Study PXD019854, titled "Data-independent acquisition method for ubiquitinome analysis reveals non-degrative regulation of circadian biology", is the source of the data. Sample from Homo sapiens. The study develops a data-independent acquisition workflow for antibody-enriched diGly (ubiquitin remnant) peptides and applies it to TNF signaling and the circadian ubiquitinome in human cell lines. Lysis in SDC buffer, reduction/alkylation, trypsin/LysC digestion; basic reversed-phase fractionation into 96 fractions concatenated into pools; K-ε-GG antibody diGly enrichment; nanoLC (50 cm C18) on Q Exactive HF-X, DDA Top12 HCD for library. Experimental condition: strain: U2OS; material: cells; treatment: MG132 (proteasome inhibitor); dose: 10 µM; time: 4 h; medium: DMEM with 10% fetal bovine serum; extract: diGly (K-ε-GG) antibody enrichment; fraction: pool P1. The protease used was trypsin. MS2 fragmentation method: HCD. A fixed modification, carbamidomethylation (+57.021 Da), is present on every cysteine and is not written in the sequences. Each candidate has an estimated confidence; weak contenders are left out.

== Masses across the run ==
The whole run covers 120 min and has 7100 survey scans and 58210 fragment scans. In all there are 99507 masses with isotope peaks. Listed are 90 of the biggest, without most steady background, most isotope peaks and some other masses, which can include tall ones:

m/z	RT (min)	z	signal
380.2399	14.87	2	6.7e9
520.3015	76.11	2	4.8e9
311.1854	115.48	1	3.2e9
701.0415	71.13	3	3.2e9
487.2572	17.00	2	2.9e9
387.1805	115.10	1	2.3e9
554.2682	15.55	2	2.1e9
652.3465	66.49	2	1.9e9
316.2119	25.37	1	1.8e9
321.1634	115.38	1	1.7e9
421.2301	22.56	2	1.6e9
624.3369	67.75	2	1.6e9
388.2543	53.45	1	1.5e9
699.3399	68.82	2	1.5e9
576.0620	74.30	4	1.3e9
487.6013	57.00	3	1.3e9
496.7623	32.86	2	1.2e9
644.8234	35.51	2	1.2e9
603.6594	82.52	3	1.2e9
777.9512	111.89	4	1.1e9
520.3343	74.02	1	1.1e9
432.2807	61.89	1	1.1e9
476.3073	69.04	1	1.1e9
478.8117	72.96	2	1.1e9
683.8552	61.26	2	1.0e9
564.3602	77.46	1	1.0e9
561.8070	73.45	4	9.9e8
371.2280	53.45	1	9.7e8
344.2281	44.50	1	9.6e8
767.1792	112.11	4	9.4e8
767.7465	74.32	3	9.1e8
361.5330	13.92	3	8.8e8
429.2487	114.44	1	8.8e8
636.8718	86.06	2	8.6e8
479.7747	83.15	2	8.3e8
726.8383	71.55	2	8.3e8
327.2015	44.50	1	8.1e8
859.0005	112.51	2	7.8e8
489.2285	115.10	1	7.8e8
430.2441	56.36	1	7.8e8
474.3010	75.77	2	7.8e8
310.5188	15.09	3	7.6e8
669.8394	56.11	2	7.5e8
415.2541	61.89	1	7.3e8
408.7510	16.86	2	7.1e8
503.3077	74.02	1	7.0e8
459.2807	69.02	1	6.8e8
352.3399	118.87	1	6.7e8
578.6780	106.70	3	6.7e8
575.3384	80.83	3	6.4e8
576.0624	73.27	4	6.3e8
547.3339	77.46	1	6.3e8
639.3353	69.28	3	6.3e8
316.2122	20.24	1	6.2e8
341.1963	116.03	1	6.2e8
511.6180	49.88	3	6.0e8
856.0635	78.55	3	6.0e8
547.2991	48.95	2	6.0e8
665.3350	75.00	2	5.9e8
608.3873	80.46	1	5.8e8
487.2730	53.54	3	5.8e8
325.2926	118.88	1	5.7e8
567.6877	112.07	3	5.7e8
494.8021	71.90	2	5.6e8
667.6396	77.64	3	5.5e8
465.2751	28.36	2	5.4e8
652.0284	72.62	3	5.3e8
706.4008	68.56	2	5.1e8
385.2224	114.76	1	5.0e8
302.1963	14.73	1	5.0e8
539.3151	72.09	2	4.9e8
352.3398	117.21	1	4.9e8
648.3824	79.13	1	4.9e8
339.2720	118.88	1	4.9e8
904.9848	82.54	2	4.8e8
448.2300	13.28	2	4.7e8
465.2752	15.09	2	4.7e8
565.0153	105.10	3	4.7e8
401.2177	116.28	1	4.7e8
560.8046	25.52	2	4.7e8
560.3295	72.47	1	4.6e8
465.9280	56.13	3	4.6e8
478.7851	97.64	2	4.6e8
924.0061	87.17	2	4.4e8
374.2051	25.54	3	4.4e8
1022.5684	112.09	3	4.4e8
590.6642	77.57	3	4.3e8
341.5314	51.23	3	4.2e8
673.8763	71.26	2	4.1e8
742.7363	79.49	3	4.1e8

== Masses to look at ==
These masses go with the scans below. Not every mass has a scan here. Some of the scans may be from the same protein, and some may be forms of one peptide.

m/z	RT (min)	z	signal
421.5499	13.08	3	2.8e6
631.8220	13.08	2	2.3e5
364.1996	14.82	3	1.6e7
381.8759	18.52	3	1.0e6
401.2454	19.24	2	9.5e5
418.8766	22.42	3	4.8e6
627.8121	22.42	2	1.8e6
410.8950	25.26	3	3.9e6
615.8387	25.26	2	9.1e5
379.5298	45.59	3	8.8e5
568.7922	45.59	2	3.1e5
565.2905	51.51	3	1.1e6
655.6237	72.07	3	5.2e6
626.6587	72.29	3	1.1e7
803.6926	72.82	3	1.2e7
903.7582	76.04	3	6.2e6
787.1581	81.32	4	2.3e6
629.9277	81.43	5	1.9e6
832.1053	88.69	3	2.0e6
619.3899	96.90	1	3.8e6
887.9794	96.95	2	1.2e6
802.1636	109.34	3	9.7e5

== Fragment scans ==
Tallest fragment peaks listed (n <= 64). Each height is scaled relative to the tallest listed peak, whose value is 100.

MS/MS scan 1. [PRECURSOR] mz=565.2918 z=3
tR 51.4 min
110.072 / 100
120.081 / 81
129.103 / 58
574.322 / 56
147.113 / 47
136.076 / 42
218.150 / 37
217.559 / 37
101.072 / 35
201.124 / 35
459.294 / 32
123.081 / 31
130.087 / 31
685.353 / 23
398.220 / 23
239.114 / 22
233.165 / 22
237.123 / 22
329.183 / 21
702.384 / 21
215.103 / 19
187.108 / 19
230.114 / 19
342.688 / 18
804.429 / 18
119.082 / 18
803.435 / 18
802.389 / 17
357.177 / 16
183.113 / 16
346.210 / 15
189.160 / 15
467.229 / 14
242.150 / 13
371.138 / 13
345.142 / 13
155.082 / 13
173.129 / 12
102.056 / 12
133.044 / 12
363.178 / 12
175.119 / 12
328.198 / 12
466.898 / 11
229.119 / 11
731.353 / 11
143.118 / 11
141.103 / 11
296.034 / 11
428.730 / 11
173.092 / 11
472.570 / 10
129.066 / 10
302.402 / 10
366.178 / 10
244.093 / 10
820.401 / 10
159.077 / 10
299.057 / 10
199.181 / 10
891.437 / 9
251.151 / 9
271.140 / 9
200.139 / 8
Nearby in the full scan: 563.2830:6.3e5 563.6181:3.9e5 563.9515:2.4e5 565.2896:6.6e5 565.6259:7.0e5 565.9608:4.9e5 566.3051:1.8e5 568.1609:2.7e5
Fragment matches: 147.113 = y1+ +K | 218.150 = y2+ +A | 346.210 = y3+ +Q | 459.294 = y4+ +L | 574.322 = y5+ +D | 702.384 = y6+ +Q | 803.435 = y7+ +T | 398.220 = b3+ +FLH | 820.401 = b7+ | 891.437 = b8+ +A | 129.103 = y1-H2O+ | 130.087 = y1-NH3+ | 200.139 = y2-H2O+ | 201.124 = y2-NH3+ | 328.198 = y3-H2O+ | 329.183 = y3-NH3+ | 685.353 = y6-NH3+ | 342.688 = y6-H2O++ | 428.730 = y8-H2O++ | 731.353 = b6-H2O+ | 366.178 = b6-H2O++ | 802.389 = b7-H2O+ | 233.165 = a2+ | 155.082 = int AT-H2O | 159.077 = int SA | 173.092 = int AT | 229.119 = int DL | 230.114 = int TQ | 239.114 = int HT | 242.150 = int LQ | 244.093 = int QD | 251.151 = int LH | 345.142 = int TQD | 357.177 = int QDL | 101.072 = Imm-Q | 110.072 = Imm-H | 120.081 = Imm-F | 136.076 = Imm-Y
Best match: FLHTYSAATQDLQAK
Confidence: 99%
Competing matches: none in contention

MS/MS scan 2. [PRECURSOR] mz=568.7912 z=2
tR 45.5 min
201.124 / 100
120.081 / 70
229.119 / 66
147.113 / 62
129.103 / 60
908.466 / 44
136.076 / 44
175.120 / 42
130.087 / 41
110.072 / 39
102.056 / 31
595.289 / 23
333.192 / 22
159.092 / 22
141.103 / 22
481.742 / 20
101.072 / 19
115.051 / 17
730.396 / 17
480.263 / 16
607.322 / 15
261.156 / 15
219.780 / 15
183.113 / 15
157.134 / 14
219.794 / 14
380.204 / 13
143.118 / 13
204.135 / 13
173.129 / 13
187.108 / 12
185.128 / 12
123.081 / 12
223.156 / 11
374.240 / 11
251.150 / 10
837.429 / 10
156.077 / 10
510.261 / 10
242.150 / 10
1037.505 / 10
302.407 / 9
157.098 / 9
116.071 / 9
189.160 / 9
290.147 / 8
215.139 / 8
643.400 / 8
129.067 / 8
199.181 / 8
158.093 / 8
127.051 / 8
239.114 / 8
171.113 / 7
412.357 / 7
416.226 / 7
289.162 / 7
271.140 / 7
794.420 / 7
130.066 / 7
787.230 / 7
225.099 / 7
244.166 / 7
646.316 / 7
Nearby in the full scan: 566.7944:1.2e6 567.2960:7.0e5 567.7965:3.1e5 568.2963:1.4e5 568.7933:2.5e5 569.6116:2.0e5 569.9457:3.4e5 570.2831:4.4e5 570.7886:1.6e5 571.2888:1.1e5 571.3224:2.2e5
Fragment matches: 147.113 = y1+ +K | 333.192 = y2+ +W | 480.263 = y3+ +F | 595.289 = y4+ +D | 837.429 = y5+ +K(gg) | 908.466 = y6+ +A | 1037.505 = y7+ +E | 229.119 = b2+ +VE | 129.103 = y1-H2O+ | 130.087 = y1-NH3+ | 201.124 = a2+ | 102.056 = Imm-E | 120.081 = Imm-F | 159.092 = Imm-W
Best match: VEAK(gg)DFWK
Confidence: 99%
Competing matches: none in contention

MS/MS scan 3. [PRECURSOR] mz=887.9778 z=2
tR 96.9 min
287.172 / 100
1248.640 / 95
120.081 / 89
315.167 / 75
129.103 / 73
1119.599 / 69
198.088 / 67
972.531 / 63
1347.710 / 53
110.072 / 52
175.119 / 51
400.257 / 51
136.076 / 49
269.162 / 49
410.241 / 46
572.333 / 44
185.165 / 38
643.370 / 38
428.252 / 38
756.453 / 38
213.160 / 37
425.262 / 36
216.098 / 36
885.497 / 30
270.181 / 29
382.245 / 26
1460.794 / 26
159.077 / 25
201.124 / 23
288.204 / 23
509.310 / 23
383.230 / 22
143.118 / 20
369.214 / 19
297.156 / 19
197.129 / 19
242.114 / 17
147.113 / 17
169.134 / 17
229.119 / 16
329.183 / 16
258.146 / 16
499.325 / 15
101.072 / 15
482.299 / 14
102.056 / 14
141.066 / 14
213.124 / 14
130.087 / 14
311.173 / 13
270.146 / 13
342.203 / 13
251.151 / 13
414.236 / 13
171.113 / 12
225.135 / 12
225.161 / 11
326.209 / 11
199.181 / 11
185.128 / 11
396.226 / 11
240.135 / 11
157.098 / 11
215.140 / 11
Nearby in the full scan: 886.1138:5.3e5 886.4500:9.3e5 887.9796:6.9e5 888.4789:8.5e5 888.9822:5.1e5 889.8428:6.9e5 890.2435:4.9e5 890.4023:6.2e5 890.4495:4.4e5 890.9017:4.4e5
Fragment matches: 175.119 = y1+ +R | 288.204 = y2+ +L | 425.262 = y3+ +H | 572.333 = y4+ +F | 643.370 = y5+ +A | 756.453 = y6+ +L | 885.497 = y7+ +E | 972.531 = y8+ +S | 1119.599 = y9+ +F | 1248.640 = y10+ +E | 1347.710 = y11+ +V | 1460.794 = y12+ +L | 159.077 = b2+ +GT | 216.098 = b3+ +G | 315.167 = b4+ +V | 428.252 = b5+ +L | 141.066 = b2-H2O+ | 198.088 = b3-H2O+ | 297.156 = b4-H2O+ | 410.241 = b5-H2O+ | 509.310 = b6-H2O+ | 287.172 = a4+ | 400.257 = a5+ | 129.103 = int GV-CO | 157.098 = int GV | 185.128 = int LA | 185.165 = int VL-CO | 201.124 = int VE-CO | 213.160 = int VL | 229.119 = int VE | 240.135 = int TGV-H2O | 251.151 = int HL | 258.146 = int TGV | 270.181 = int GVL | 342.203 = int LVE | 102.056 = Imm-E | 110.072 = Imm-H | 120.081 = Imm-F
Best match: GTGVLVEFSELAFHLR
Confidence: 99%
Competing matches: none in contention

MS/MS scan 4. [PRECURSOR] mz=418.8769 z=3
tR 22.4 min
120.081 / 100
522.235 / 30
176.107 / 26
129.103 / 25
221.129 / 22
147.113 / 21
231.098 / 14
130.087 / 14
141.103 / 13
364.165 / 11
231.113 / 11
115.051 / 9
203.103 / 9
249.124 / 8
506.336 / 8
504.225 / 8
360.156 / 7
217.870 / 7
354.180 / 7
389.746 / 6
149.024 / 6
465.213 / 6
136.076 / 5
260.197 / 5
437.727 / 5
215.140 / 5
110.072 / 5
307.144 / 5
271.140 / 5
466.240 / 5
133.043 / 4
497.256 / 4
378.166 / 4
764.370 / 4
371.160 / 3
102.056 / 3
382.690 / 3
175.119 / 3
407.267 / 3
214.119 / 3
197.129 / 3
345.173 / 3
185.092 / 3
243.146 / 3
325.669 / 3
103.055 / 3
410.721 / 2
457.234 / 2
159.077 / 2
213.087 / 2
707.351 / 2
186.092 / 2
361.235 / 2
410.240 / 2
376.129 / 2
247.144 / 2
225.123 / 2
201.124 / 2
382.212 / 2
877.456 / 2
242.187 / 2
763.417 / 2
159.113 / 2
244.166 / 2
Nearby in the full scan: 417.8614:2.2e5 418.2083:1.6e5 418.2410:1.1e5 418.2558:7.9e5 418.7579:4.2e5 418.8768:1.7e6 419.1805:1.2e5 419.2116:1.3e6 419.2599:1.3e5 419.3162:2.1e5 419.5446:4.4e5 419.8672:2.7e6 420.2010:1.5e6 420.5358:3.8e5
Fragment matches: 147.113 = y1+ +K | 307.144 = y2+ +C | 364.165 = y3+ +G | 465.213 = y4+ +T | 522.235 = y5+ +G | 764.370 = y6+ +K(gg) | 382.690 = y6++ | 877.456 = y7+ +L | 249.124 = b2+ +FT | 378.166 = b3+ +E | 129.103 = y1-H2O+ | 130.087 = y1-NH3+ | 504.225 = y5-H2O+ | 231.113 = b2-H2O+ | 360.156 = b3-H2O+ | 221.129 = a2+ | 159.077 = int GT | 203.103 = int TE-CO | 213.087 = int TE-H2O | 231.098 = int TE | 376.129 = int GTGC | 102.056 = Imm-E | 120.081 = Imm-F | 133.043 = Imm-C(cam)
Best match: FTELK(gg)GTGCK
Confidence: 99%
Competing matches: none in contention

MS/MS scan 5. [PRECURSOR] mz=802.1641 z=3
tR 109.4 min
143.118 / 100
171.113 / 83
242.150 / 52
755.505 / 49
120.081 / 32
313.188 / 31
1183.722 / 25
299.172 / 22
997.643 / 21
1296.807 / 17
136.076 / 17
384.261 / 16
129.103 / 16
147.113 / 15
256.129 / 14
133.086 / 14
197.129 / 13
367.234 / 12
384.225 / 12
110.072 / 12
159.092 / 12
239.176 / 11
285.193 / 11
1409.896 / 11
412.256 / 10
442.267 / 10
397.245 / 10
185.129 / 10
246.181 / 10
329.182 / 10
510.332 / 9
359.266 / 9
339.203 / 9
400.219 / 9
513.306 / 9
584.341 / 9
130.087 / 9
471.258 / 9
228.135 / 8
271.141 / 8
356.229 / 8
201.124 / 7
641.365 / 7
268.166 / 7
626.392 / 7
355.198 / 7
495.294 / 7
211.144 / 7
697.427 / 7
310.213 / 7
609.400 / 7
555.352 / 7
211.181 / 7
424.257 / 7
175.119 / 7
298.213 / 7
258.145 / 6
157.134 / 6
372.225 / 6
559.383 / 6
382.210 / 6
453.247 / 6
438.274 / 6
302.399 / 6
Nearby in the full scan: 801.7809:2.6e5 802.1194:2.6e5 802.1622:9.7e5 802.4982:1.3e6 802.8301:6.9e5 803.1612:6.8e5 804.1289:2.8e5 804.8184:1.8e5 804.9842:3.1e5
Fragment matches: 147.113 = y1+ +K | 246.181 = y2+ +V | 359.266 = y3+ +L | 559.383 = y5+ +TV | 755.505 = y7+ +PV | 997.643 = y8+ +K(gg) | 1183.722 = y9+ +W | 1296.807 = y10+ +L | 1409.896 = y11+ +L | 171.113 = b2+ +AV | 242.150 = b3+ +A | 299.172 = b4+ +G | 412.256 = b5+ +L | 641.365 = b8+ +AAS | 129.103 = y1-H2O+ | 130.087 = y1-NH3+ | 143.118 = a2+ | 384.261 = a5+ | 157.134 = int LA-CO | 185.129 = int LA | 197.129 = int PV | 201.124 = int VT | 228.135 = int VAG | 258.145 = int SGL | 298.213 = int LAL | 313.188 = int AGLA | 329.182 = int ASGL | 397.245 = int PVTV | 510.332 = int PVTVL | 609.400 = int PVTVLV | 159.092 = Imm-W
Best match: AVAGLAASGLALLLWK(gg)PVTVLVK
Confidence: 99%
Competing matches: none in contention

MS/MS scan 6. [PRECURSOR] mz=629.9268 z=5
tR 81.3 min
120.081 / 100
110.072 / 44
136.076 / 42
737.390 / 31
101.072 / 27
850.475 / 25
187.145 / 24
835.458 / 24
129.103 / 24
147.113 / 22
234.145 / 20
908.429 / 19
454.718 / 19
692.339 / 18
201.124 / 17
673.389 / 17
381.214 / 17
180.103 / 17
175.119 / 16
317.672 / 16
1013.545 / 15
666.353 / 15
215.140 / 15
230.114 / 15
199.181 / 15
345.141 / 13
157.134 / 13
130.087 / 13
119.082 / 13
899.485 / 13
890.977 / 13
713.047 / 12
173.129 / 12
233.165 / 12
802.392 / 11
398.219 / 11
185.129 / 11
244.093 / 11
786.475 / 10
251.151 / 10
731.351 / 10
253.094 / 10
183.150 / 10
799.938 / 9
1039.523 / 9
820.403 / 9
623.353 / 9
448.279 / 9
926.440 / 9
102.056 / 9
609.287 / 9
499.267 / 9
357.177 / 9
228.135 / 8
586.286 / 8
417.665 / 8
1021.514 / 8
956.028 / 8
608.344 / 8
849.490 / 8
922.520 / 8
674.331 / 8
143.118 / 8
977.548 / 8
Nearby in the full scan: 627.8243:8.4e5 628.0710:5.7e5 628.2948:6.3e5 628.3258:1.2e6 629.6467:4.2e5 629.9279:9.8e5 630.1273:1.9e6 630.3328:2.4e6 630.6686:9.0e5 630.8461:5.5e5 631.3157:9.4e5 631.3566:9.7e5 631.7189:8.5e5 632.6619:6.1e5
Relative to scan 1, this peptide measures about 1451.74 Da heavier. The peaks in common include that scan's b3+, b7+ and y1+.
Fragment matches: 147.113 = y1+ +K | 234.145 = y2+ +S | 381.214 = y3+ +F | 608.344 = y5+ +NL | 849.490 = y7+ +LQ | 977.548 = y8+ +Q | 799.938 = y12++ | 835.458 = y13++ +A | 899.485 = y14++ +Q | 956.028 = y15++ +L | 1013.545 = y16++ +D | 398.219 = b3+ +FLH | 499.267 = b4+ +T | 820.403 = b7+ +YSA | 129.103 = y1-H2O+ | 130.087 = y1-NH3+ | 890.977 = y14-NH3++ | 731.351 = b6-H2O+ | 802.392 = b7-H2O+ | 609.287 = b11-H2O++ | 233.165 = a2+ | 228.135 = int NL | 230.114 = int TQ | 244.093 = int QD | 251.151 = int LH | 345.141 = int TQD | 357.177 = int QDL | 101.072 = Imm-Q | 102.056 = Imm-E | 110.072 = Imm-H | 120.081 = Imm-F | 136.076 = Imm-Y
Best match: FLHTYSAATQDLQAK(gg)ELHQLQNLFSK
Confidence: 99%
Competing matches: none in contention

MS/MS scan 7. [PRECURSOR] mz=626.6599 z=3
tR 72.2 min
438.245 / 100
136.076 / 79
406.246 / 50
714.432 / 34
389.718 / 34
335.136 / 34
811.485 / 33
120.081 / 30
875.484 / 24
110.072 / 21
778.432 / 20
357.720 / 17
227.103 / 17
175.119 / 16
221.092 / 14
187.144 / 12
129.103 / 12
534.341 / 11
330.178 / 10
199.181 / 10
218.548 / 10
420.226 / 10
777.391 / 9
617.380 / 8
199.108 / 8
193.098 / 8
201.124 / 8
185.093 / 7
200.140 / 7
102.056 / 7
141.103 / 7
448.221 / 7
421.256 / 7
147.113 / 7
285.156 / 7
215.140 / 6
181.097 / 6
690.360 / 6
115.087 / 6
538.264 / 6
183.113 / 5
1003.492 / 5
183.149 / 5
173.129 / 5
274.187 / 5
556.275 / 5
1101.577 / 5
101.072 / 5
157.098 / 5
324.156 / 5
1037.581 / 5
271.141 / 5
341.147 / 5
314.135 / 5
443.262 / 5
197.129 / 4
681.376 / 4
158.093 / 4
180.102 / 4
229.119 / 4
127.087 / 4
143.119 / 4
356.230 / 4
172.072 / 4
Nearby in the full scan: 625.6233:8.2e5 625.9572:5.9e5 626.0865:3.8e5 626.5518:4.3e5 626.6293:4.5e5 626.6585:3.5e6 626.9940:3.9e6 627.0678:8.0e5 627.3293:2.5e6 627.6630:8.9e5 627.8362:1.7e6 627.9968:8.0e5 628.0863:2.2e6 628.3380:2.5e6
Fragment matches: 175.119 = y1+ +R | 274.187 = y2+ +V | 421.256 = y3+ +F | 534.341 = y4+ +L | 681.376 = y5+ +M(ox) | 778.432 = y6+ +P | 389.718 = y6++ | 875.484 = y7+ +P | 438.245 = y7++ | 1101.577 = y9+ +PE | 221.092 = b2+ +YG | 335.136 = b3+ +N | 448.221 = b4+ +L | 690.360 = b5+ +K(gg) | 777.391 = b6+ +S | 1003.492 = b8+ +PE | 158.093 = y1-NH3+ | 617.380 = y5-CH4SO+ | 714.432 = y6-CH4SO+ | 357.720 = y6-CH4SO++ | 811.485 = y7-CH4SO+ | 406.246 = y7-CH4SO++ | 1037.581 = y9-CH4SO+ | 193.098 = a2+ | 420.226 = a4+ | 157.098 = int SP-CO | 172.072 = int GN | 185.093 = int SP | 199.108 = int PE-CO | 227.103 = int PE | 285.156 = int GNL | 314.135 = int SPE | 324.156 = int PEP | 330.178 = int K(gg)S | 356.230 = int LK(gg) | 443.262 = int LK(gg)S | 556.275 = int K(gg)SPE | 102.056 = Imm-E | 120.081 = Imm-F | 136.076 = Imm-Y
Best match: YGNLK(gg)SPEPPM(ox)LFVR
Confidence: 99%
Competing matches: none in contention

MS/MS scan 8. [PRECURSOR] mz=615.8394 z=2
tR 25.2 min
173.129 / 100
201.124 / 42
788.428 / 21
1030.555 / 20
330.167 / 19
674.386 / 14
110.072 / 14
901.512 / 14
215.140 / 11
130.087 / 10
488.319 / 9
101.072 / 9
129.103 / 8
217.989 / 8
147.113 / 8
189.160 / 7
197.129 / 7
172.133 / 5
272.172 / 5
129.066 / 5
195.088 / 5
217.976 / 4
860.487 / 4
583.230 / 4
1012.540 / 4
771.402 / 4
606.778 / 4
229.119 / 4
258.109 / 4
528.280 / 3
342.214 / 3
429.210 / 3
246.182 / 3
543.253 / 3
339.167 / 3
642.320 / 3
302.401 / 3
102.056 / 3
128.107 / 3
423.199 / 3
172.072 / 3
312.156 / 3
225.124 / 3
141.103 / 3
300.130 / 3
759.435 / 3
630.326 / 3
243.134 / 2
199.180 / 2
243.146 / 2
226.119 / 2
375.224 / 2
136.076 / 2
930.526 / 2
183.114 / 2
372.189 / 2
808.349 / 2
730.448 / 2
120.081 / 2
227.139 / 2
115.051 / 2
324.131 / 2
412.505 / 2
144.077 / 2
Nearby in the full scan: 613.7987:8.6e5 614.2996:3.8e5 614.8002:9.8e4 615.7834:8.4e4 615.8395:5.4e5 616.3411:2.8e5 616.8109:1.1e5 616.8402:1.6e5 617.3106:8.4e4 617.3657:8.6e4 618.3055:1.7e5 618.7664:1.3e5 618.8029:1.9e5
Fragment matches: 147.113 = y1+ +K | 246.182 = y2+ +V | 488.319 = y3+ +K(gg) | 674.386 = y5+ +GE | 788.428 = y6+ +N | 901.512 = y7+ +I | 1030.555 = y8+ +E | 201.124 = b2+ +TV | 330.167 = b3+ +E | 129.103 = y1-H2O+ | 130.087 = y1-NH3+ | 771.402 = y6-NH3+ | 1012.540 = y8-H2O+ | 183.114 = b2-H2O+ | 312.156 = b3-H2O+ | 173.129 = a2+ | 144.077 = int NG-CO | 172.072 = int NG | 215.140 = int EI-CO | 225.124 = int EI-H2O | 229.119 = int VE | 243.134 = int EI | 342.214 = int K(gg)V | 372.189 = int EK(gg) | 429.210 = int GEK(gg) | 528.280 = int GEK(gg)V | 543.253 = int NGEK(gg) | 102.056 = Imm-E
Best match: TVEINGEK(gg)VK
Confidence: 99%
Competing matches: none in contention

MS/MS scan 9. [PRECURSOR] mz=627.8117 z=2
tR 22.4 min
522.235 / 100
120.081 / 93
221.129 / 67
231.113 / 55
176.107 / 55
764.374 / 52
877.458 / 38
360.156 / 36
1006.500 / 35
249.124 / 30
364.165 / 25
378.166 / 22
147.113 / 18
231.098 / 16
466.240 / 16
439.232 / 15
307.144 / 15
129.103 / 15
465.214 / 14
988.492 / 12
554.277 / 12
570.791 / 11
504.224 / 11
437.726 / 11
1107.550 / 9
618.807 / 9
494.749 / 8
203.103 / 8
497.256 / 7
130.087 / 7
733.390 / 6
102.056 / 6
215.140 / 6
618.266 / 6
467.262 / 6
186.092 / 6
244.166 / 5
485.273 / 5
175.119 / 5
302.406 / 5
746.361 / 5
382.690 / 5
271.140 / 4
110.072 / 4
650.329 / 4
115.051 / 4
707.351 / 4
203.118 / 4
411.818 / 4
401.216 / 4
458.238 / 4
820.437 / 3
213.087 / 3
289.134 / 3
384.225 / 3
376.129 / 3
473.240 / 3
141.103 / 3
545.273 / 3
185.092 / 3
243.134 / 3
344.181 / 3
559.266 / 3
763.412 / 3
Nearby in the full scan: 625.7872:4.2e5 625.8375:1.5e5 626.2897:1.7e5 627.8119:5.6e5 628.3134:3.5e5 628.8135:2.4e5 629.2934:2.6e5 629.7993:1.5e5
Same neutral mass as scan 4, in a different charge state and at about the same time. The peaks in common include scan 4's y1+, y2+, y3+, y4+, y5+, y6+, y6++ and y7+.
Fragment matches: 147.113 = y1+ +K | 307.144 = y2+ +C | 364.165 = y3+ +G | 465.214 = y4+ +T | 522.235 = y5+ +G | 764.374 = y6+ +K(gg) | 382.690 = y6++ | 877.458 = y7+ +L | 439.232 = y7++ | 1006.500 = y8+ +E | 1107.550 = y9+ +T | 554.277 = y9++ | 249.124 = b2+ +FT | 378.166 = b3+ +E | 733.390 = b5+ +LK(gg) | 129.103 = y1-H2O+ | 130.087 = y1-NH3+ | 289.134 = y2-H2O+ | 504.224 = y5-H2O+ | 746.361 = y6-H2O+ | 988.492 = y8-H2O+ | 494.749 = y8-H2O++ | 545.273 = y9-H2O++ | 231.113 = b2-H2O+ | 360.156 = b3-H2O+ | 473.240 = b4-H2O+ | 221.129 = a2+ | 618.807 = precursor-H2O++ | 203.103 = int TE-CO | 213.087 = int TE-H2O | 215.140 = int EL-CO | 231.098 = int TE | 243.134 = int EL | 344.181 = int TEL | 376.129 = int GTGC | 401.216 = int K(gg)GT | 458.238 = int K(gg)GTG | 467.262 = int ELK(gg)-H2O | 485.273 = int ELK(gg) | 102.056 = Imm-E | 120.081 = Imm-F
Best match: FTELK(gg)GTGCK
Confidence: 99%
Competing matches: none in contention

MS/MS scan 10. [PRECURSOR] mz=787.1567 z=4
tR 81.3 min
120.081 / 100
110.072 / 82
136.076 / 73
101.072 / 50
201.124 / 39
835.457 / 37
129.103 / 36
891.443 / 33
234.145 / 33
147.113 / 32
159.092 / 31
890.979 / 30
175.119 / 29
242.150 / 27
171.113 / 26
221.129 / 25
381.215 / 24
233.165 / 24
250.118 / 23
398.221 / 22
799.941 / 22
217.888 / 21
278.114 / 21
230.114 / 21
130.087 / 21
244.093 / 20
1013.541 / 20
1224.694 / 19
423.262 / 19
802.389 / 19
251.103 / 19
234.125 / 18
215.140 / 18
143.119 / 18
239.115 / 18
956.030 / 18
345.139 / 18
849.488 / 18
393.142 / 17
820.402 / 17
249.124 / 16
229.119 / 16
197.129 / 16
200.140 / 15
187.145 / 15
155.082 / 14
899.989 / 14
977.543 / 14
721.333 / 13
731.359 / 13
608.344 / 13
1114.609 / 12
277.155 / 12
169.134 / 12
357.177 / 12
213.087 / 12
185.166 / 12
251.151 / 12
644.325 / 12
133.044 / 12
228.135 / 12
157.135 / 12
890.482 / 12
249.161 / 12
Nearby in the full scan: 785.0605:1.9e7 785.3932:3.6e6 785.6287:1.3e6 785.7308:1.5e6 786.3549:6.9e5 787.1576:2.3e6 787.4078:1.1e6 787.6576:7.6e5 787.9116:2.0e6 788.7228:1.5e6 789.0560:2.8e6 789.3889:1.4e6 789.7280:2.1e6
Same neutral mass as scan 6, at another charge and at about the same time. Recurring here: that scan's y3+, y5+, y7+, y8+, y12++, y13++, y15++ and y16++.
Fragment matches: 147.113 = y1+ +K | 234.145 = y2+ +S | 381.215 = y3+ +F | 608.344 = y5+ +NL | 849.488 = y7+ +LQ | 977.543 = y8+ +Q | 1114.609 = y9+ +H | 799.941 = y12++ +K(gg)EL | 835.457 = y13++ +A | 956.030 = y15++ +LQ | 1013.541 = y16++ +D | 398.221 = b3+ +FLH | 820.402 = b7+ | 891.443 = b8+ +A | 129.103 = y1-H2O+ | 130.087 = y1-NH3+ | 890.482 = y14-H2O++ | 890.979 = y14-NH3++ | 644.325 = b5-H2O+ | 731.359 = b6-H2O+ | 802.389 = b7-H2O+ | 233.165 = a2+ | 200.140 = int NL-CO | 201.124 = int DL-CO | 228.135 = int NL | 229.119 = int DL | 230.114 = int TQ | 239.115 = int HT | 242.150 = int LQ | 244.093 = int QD | 251.103 = int YS | 251.151 = int LH | 345.139 = int TQD | 357.177 = int QDL | 101.072 = Imm-Q | 110.072 = Imm-H | 120.081 = Imm-F | 136.076 = Imm-Y
Best match: FLHTYSAATQDLQAK(gg)ELHQLQNLFSK
Confidence: 99%
Competing matches: none in contention

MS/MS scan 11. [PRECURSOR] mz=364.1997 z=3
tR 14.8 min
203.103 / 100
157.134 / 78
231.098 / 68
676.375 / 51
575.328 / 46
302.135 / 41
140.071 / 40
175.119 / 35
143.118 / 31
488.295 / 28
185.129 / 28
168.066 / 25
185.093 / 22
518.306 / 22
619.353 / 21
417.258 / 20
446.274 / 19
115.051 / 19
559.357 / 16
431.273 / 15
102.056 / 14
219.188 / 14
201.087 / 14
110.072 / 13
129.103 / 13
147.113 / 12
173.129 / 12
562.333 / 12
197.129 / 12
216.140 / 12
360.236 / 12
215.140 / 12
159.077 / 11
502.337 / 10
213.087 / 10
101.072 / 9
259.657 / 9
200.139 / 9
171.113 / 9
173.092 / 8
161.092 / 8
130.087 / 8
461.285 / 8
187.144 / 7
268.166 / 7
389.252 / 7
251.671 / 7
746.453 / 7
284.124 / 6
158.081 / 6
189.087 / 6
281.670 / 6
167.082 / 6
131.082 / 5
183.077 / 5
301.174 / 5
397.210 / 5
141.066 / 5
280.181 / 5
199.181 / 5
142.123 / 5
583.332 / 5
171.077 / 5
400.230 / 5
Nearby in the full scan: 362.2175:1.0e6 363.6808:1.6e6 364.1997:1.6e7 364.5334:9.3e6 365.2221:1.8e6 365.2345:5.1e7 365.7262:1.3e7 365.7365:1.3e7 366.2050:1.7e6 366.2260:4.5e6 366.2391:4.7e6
Fragment matches: 175.119 = y1+ +R | 417.258 = y2+ +K(gg) | 488.295 = y3+ +A | 575.328 = y4+ +S | 676.375 = y5+ +T | 231.098 = b2+ +TE | 302.135 = b3+ +A | 400.230 = y2-NH3+ | 213.087 = b2-H2O+ | 284.124 = b3-H2O+ | 397.210 = b4-H2O+ | 203.103 = a2+ | 102.056 = Imm-E
Best match: TEALTSAK(gg)R
Confidence: 99%
Competing matches: none in contention

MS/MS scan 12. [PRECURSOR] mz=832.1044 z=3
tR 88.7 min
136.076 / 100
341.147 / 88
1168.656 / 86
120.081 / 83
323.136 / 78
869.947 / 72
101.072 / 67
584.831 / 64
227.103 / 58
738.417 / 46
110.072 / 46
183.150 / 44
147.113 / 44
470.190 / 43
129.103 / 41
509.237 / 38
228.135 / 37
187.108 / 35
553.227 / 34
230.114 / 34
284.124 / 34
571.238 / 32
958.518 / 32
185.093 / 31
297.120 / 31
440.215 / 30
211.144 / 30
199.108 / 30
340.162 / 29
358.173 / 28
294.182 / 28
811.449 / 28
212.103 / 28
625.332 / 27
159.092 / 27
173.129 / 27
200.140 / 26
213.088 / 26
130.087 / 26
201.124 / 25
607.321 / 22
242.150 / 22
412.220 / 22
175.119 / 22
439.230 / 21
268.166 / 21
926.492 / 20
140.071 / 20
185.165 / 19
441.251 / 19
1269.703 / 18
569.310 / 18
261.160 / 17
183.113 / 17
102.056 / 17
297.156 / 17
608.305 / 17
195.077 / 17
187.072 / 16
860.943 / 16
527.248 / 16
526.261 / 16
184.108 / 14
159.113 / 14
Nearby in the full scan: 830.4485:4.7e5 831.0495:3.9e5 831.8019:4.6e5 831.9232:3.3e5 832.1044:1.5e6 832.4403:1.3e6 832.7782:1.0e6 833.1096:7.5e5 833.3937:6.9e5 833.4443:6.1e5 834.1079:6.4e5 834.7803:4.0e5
Fragment matches: 147.113 = y1+ +K | 294.182 = y2+ +F | 441.251 = y3+ +F | 569.310 = y4+ +Q | 811.449 = y5+ +K(gg) | 958.518 = y6+ +F | 1168.656 = y8+ +PL | 584.831 = y8++ | 1269.703 = y9+ +T | 869.947 = y14++ | 926.492 = y15++ +L | 230.114 = b2+ +QT | 358.173 = b3+ +Q | 129.103 = y1-H2O+ | 130.087 = y1-NH3+ | 860.943 = y14-H2O++ | 212.103 = b2-H2O+ | 213.088 = b2-NH3+ | 340.162 = b3-H2O+ | 341.147 = b3-NH3+ | 439.230 = b4-H2O+ | 440.215 = b4-NH3+ | 526.261 = b5-H2O+ | 527.248 = b5-NH3+ | 625.332 = b6-H2O+ | 738.417 = b7-H2O+ | 101.072 = a1+ | 159.113 = int VS-CO | 183.150 = int LP-CO | 187.072 = int EG | 187.108 = int VS | 199.108 = int TP | 200.140 = int QV-CO | 211.144 = int LP | 227.103 = int PE | 228.135 = int QV | 261.160 = int LF | 284.124 = int PEG | 470.190 = int PEGGE | 571.238 = int PEGGET | 102.056 = Imm-E | 120.081 = Imm-F
Best match: QTQVSVLPEGGETPLFK(gg)QFFK
Confidence: 99%
Competing matches: none in contention

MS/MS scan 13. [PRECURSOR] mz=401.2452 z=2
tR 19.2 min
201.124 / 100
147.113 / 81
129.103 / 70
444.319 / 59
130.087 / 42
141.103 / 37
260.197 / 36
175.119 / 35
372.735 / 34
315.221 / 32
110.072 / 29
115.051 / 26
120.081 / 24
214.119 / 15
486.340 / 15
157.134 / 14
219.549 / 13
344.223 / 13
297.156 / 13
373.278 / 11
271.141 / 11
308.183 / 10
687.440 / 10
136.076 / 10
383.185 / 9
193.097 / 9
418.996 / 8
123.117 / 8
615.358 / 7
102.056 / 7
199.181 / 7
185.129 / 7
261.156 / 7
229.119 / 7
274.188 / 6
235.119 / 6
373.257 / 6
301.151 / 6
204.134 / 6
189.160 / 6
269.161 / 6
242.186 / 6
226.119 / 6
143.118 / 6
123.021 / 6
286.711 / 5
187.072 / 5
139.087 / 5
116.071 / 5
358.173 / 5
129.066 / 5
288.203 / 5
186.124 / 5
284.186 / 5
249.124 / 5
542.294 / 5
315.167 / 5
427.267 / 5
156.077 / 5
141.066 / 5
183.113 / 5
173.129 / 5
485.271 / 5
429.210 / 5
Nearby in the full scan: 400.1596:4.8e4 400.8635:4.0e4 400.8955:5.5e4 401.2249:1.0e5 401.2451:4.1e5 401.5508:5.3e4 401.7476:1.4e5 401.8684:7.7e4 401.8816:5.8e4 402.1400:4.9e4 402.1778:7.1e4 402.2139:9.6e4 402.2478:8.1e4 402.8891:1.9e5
Fragment matches: none
Best match: no reliable match

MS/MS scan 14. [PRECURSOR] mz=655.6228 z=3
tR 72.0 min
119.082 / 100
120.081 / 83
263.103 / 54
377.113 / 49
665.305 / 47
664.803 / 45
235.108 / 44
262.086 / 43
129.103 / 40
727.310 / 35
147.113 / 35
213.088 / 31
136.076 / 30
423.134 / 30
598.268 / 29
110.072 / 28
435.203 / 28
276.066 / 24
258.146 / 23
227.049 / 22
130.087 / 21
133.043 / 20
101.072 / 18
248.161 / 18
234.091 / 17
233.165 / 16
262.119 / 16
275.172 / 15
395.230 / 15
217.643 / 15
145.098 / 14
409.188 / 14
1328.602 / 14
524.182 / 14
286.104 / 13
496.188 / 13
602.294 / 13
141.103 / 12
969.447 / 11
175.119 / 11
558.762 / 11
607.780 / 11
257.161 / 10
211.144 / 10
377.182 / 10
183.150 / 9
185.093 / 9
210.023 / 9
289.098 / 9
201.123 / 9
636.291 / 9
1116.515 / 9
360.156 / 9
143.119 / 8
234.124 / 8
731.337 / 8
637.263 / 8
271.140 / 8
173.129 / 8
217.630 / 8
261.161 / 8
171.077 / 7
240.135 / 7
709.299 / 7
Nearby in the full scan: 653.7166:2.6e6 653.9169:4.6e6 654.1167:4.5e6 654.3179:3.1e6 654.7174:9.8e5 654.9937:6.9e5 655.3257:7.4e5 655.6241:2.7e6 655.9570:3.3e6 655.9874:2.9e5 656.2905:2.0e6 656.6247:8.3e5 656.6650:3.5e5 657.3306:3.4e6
Fragment matches: 147.113 = y1+ +K | 275.172 = y2+ +Q | 435.203 = y3+ +C | 598.268 = y4+ +Y | 727.310 = y5+ +E | 969.447 = y6+ +K(gg) | 1116.515 = y7+ +F | 558.762 = y7++ | 1328.602 = y9+ +PD | 664.803 = y9++ | 262.086 = b2+ +TC | 377.113 = b3+ +D | 524.182 = b4+ +F | 637.263 = b5+ +L | 129.103 = y1-H2O+ | 130.087 = y1-NH3+ | 257.161 = y2-H2O+ | 258.146 = y2-NH3+ | 709.299 = y5-H2O+ | 234.091 = a2+ | 496.188 = a4+ | 360.156 = int PDF | 423.134 = int CDF | 602.294 = int PDFK(gg) | 731.337 = int PDFK(gg)E | 101.072 = Imm-Q | 120.081 = Imm-F | 133.043 = Imm-C(cam) | 136.076 = Imm-Y | 665.305 = y9++ isotope
Best match: TCDFLPDFK(gg)EYCQK
Confidence: 99%
Competing matches: none in contention

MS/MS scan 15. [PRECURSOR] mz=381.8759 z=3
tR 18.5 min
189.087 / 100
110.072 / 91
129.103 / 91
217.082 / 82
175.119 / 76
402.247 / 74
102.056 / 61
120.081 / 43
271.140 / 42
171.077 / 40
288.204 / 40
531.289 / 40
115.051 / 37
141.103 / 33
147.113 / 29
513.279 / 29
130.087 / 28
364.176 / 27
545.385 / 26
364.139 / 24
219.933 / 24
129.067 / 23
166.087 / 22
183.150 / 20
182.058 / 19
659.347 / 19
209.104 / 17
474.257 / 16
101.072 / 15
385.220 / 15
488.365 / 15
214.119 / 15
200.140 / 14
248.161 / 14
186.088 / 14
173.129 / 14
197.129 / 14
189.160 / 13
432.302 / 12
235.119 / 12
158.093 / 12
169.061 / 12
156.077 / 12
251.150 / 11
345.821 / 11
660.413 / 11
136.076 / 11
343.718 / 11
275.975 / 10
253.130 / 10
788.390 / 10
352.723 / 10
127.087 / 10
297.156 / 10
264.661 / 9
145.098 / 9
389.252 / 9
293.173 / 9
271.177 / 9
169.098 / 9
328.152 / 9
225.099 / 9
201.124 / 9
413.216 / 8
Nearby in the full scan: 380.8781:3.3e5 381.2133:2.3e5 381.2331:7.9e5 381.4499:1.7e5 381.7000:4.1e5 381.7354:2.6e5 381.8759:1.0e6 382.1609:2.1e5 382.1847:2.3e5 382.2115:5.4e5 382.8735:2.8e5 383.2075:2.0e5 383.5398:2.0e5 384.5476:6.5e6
Fragment matches: 175.119 = y1+ +R | 288.204 = y2+ +L | 402.247 = y3+ +N | 531.289 = y4+ +E | 659.347 = y6+ +GA | 788.390 = y7+ +E | 158.093 = y1-NH3+ | 271.177 = y2-NH3+ | 385.220 = y3-NH3+ | 513.279 = y4-H2O+ | 102.056 = Imm-E
Best match: LK(gg)EGAENLR
Confidence: 50%
Competing matches: IK(gg)EGAENLR - 50%
Leucine and isoleucine cannot be told apart here.

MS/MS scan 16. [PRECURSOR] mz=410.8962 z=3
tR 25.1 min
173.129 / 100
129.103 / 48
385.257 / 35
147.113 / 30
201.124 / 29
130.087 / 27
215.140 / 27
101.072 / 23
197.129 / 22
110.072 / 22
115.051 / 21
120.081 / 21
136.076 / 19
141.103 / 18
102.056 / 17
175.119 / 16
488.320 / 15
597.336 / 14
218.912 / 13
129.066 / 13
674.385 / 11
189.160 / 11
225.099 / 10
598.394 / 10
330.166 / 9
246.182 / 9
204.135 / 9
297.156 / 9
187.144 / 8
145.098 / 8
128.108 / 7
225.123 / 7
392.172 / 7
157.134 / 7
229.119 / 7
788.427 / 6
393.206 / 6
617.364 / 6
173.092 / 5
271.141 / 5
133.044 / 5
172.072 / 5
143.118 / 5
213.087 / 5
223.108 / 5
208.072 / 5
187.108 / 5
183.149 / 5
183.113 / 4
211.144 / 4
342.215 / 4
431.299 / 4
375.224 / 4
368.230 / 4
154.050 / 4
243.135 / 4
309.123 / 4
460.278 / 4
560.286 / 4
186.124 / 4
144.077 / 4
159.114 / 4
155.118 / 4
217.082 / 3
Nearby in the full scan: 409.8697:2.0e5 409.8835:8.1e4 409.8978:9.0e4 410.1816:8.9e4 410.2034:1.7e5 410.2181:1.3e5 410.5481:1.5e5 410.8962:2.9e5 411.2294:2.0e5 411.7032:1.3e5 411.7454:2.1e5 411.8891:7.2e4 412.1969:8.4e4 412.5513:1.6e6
Same neutral mass as scan 8, at another charge and at about the same time. The peaks in common include scan 8's b2+, b3+, y1+, y2+, y3+, y5+ and y6+.
Fragment matches: 147.113 = y1+ +K | 246.182 = y2+ +V | 488.320 = y3+ +K(gg) | 617.364 = y4+ +E | 674.385 = y5+ +G | 788.427 = y6+ +N | 201.124 = b2+ +TV | 330.166 = b3+ +E | 129.103 = y1-H2O+ | 130.087 = y1-NH3+ | 183.113 = b2-H2O+ | 173.129 = a2+ | 102.056 = Imm-E
Best match: TVEINGEK(gg)VK
Confidence: 99%
Competing matches: none in contention

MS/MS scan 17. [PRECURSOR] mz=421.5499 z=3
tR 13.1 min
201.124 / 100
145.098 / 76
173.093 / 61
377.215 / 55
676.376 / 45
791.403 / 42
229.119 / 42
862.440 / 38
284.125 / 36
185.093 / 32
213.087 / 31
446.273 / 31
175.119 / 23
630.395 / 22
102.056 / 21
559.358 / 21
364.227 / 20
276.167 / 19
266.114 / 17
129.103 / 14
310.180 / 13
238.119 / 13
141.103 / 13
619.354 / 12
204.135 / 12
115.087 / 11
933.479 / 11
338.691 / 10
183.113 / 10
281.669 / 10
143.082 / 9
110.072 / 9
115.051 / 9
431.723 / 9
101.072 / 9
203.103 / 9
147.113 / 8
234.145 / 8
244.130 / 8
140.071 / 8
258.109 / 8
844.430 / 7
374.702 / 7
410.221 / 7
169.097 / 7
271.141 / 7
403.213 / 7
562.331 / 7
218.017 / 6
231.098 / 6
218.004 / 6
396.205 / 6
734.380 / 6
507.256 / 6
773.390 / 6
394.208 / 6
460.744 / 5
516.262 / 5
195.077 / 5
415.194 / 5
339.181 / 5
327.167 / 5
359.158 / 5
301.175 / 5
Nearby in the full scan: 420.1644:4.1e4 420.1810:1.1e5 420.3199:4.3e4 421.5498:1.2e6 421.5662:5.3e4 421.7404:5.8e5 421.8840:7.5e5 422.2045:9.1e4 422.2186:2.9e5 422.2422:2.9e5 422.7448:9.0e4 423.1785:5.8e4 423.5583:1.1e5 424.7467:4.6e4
Fragment matches: 175.119 = y1+ +R | 276.167 = y2+ +T | 377.215 = y3+ +T | 619.354 = y4+ +K(gg) | 310.180 = y4++ | 676.376 = y5+ +G | 338.691 = y5++ | 791.403 = y6+ +D | 396.205 = y6++ | 862.440 = y7+ +A | 431.723 = y7++ | 933.479 = y8+ +A | 229.119 = b2+ +VE | 301.175 = y4-H2O++ | 773.390 = y6-H2O+ | 844.430 = y7-H2O+ | 201.124 = a2+ | 115.087 = int AA-CO | 143.082 = int AA | 145.098 = int TA-CO | 173.093 = int TA | 185.093 = int TT-H2O | 203.103 = int TT | 213.087 = int ET-H2O | 231.098 = int ET | 244.130 = int TAA | 258.109 = int AAD | 359.158 = int TAAD | 415.194 = int DGK(gg) | 102.056 = Imm-E
Best match: VETAADGK(gg)TTR
Confidence: 99%
Competing matches: none in contention

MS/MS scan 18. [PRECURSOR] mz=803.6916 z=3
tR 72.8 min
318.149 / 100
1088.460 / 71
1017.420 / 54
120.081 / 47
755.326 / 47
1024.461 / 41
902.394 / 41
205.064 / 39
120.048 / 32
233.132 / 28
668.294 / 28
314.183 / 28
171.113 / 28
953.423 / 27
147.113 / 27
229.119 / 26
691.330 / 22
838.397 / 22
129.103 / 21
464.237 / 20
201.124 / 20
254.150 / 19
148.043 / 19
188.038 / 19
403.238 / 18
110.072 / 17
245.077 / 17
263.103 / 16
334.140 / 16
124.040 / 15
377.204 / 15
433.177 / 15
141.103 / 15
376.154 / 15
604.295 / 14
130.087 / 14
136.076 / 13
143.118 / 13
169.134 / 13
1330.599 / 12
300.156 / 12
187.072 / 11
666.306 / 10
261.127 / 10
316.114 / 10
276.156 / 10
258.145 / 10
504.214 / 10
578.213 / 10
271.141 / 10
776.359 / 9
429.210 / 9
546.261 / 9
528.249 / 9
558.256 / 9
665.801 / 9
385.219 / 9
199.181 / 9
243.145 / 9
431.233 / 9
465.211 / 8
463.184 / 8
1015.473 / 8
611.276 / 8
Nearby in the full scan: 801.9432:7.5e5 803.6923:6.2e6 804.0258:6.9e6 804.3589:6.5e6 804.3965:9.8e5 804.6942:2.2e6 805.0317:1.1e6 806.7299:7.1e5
Fragment matches: 147.113 = y1+ +K | 276.156 = y2+ +E | 377.204 = y3+ +T | 464.237 = y4+ +S | 611.276 = y5+ +M(ox) | 668.294 = y6+ +G | 755.326 = y7+ +S | 902.394 = y8+ +F | 1017.420 = y9+ +D | 1088.460 = y10+ +A | 1330.599 = y11+ +K(gg) | 665.801 = y11++ | 171.113 = b2+ +LG | 318.149 = b3+ +M(ox) | 431.233 = b4+ +I | 546.261 = b5+ +D | 129.103 = y1-H2O+ | 130.087 = y1-NH3+ | 258.145 = y2-H2O+ | 604.295 = y6-CH4SO+ | 691.330 = y7-CH4SO+ | 838.397 = y8-CH4SO+ | 953.423 = y9-CH4SO+ | 1024.461 = y10-CH4SO+ | 254.150 = b3-CH4SO+ | 528.249 = b5-H2O+ | 1015.473 = b10-CH4SO+ | 143.118 = a2+ | 403.238 = a4+ | 187.072 = int DA | 201.124 = int ID-CO | 205.064 = int GM(ox) | 229.119 = int ID | 233.132 = int M(ox)I-CO | 245.077 = int DE | 261.127 = int M(ox)I | 263.103 = int FD | 300.156 = int IDA | 314.183 = int AK(gg) | 316.114 = int DEA | 334.140 = int DAF | 376.154 = int M(ox)ID | 385.219 = int AK(gg)A | 429.210 = int K(gg)AD | 433.177 = int GM(ox)ID | 463.184 = int AFDE | 558.256 = int DEAK(gg) | 120.081 = Imm-F | 666.306 = y11++ isotope
Best match: LGM(ox)IDAFDEAK(gg)ADFSGM(ox)STEK
Confidence: 99%
Competing matches: none in contention

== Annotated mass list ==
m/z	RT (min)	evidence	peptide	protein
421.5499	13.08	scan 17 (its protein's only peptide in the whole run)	VETAADGK(gg)TTR	GTF2E1 (rests on one peptide)
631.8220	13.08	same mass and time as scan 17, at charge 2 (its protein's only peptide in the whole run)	VETAADGK(gg)TTR	GTF2E1 (rests on one peptide)
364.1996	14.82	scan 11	TEALTSAK(gg)R	GSN
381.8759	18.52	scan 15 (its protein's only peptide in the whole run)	LK(gg)EGAENLR (I or L uncertain)	PKN1 (or a close relative) (rests on one peptide)
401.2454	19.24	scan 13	unknown	-
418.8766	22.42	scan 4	FTELK(gg)GTGCK	SEPHS1
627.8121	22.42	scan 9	FTELK(gg)GTGCK	SEPHS1
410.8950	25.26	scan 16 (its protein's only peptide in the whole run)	TVEINGEK(gg)VK	RAB35 (or a close relative) (rests on one peptide)
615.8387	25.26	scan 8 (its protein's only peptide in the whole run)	TVEINGEK(gg)VK	RAB35 (or a close relative) (rests on one peptide)
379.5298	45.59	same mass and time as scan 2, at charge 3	VEAK(gg)DFWK	NMD3
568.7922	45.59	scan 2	VEAK(gg)DFWK	NMD3
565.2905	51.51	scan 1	FLHTYSAATQDLQAK	PIGO
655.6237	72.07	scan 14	TCDFLPDFK(gg)EYCQK	SERPINB8
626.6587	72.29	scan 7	YGNLK(gg)SPEPPM(ox)LFVR	PIGO
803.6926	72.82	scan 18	LGM(ox)IDAFDEAK(gg)ADFSGM(ox)STEK	SERPINB8
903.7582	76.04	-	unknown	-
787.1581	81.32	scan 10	FLHTYSAATQDLQAK(gg)ELHQLQNLFSK	PIGO
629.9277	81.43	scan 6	FLHTYSAATQDLQAK(gg)ELHQLQNLFSK	PIGO
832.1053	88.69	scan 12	QTQVSVLPEGGETPLFK(gg)QFFK	GSN
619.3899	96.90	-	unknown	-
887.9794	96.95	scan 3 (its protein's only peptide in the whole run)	GTGVLVEFSELAFHLR	RECQL4 (rests on one peptide)
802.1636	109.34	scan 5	AVAGLAASGLALLLWK(gg)PVTVLVK	PIGO

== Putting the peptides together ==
- Scans 1, 5, 6, 7 and 10: 4 peptides of GPI ethanolamine phosphate transferase 3, catalytic subunit (PIGO, Q8TEQ8). These scans cover residues 377-402, 691-705 and 746-768 of its 1089 residues.
- Scans 11 and 12: 2 peptides of Gelsolin (GSN, P06396). These scans cover residues 374-394 and 721-729 of its 782 residues.
- Scans 14 and 18: 2 peptides of Serpin B8 (SERPINB8, P50452). These scans cover residues 97-110 and 286-306 of its 374 residues.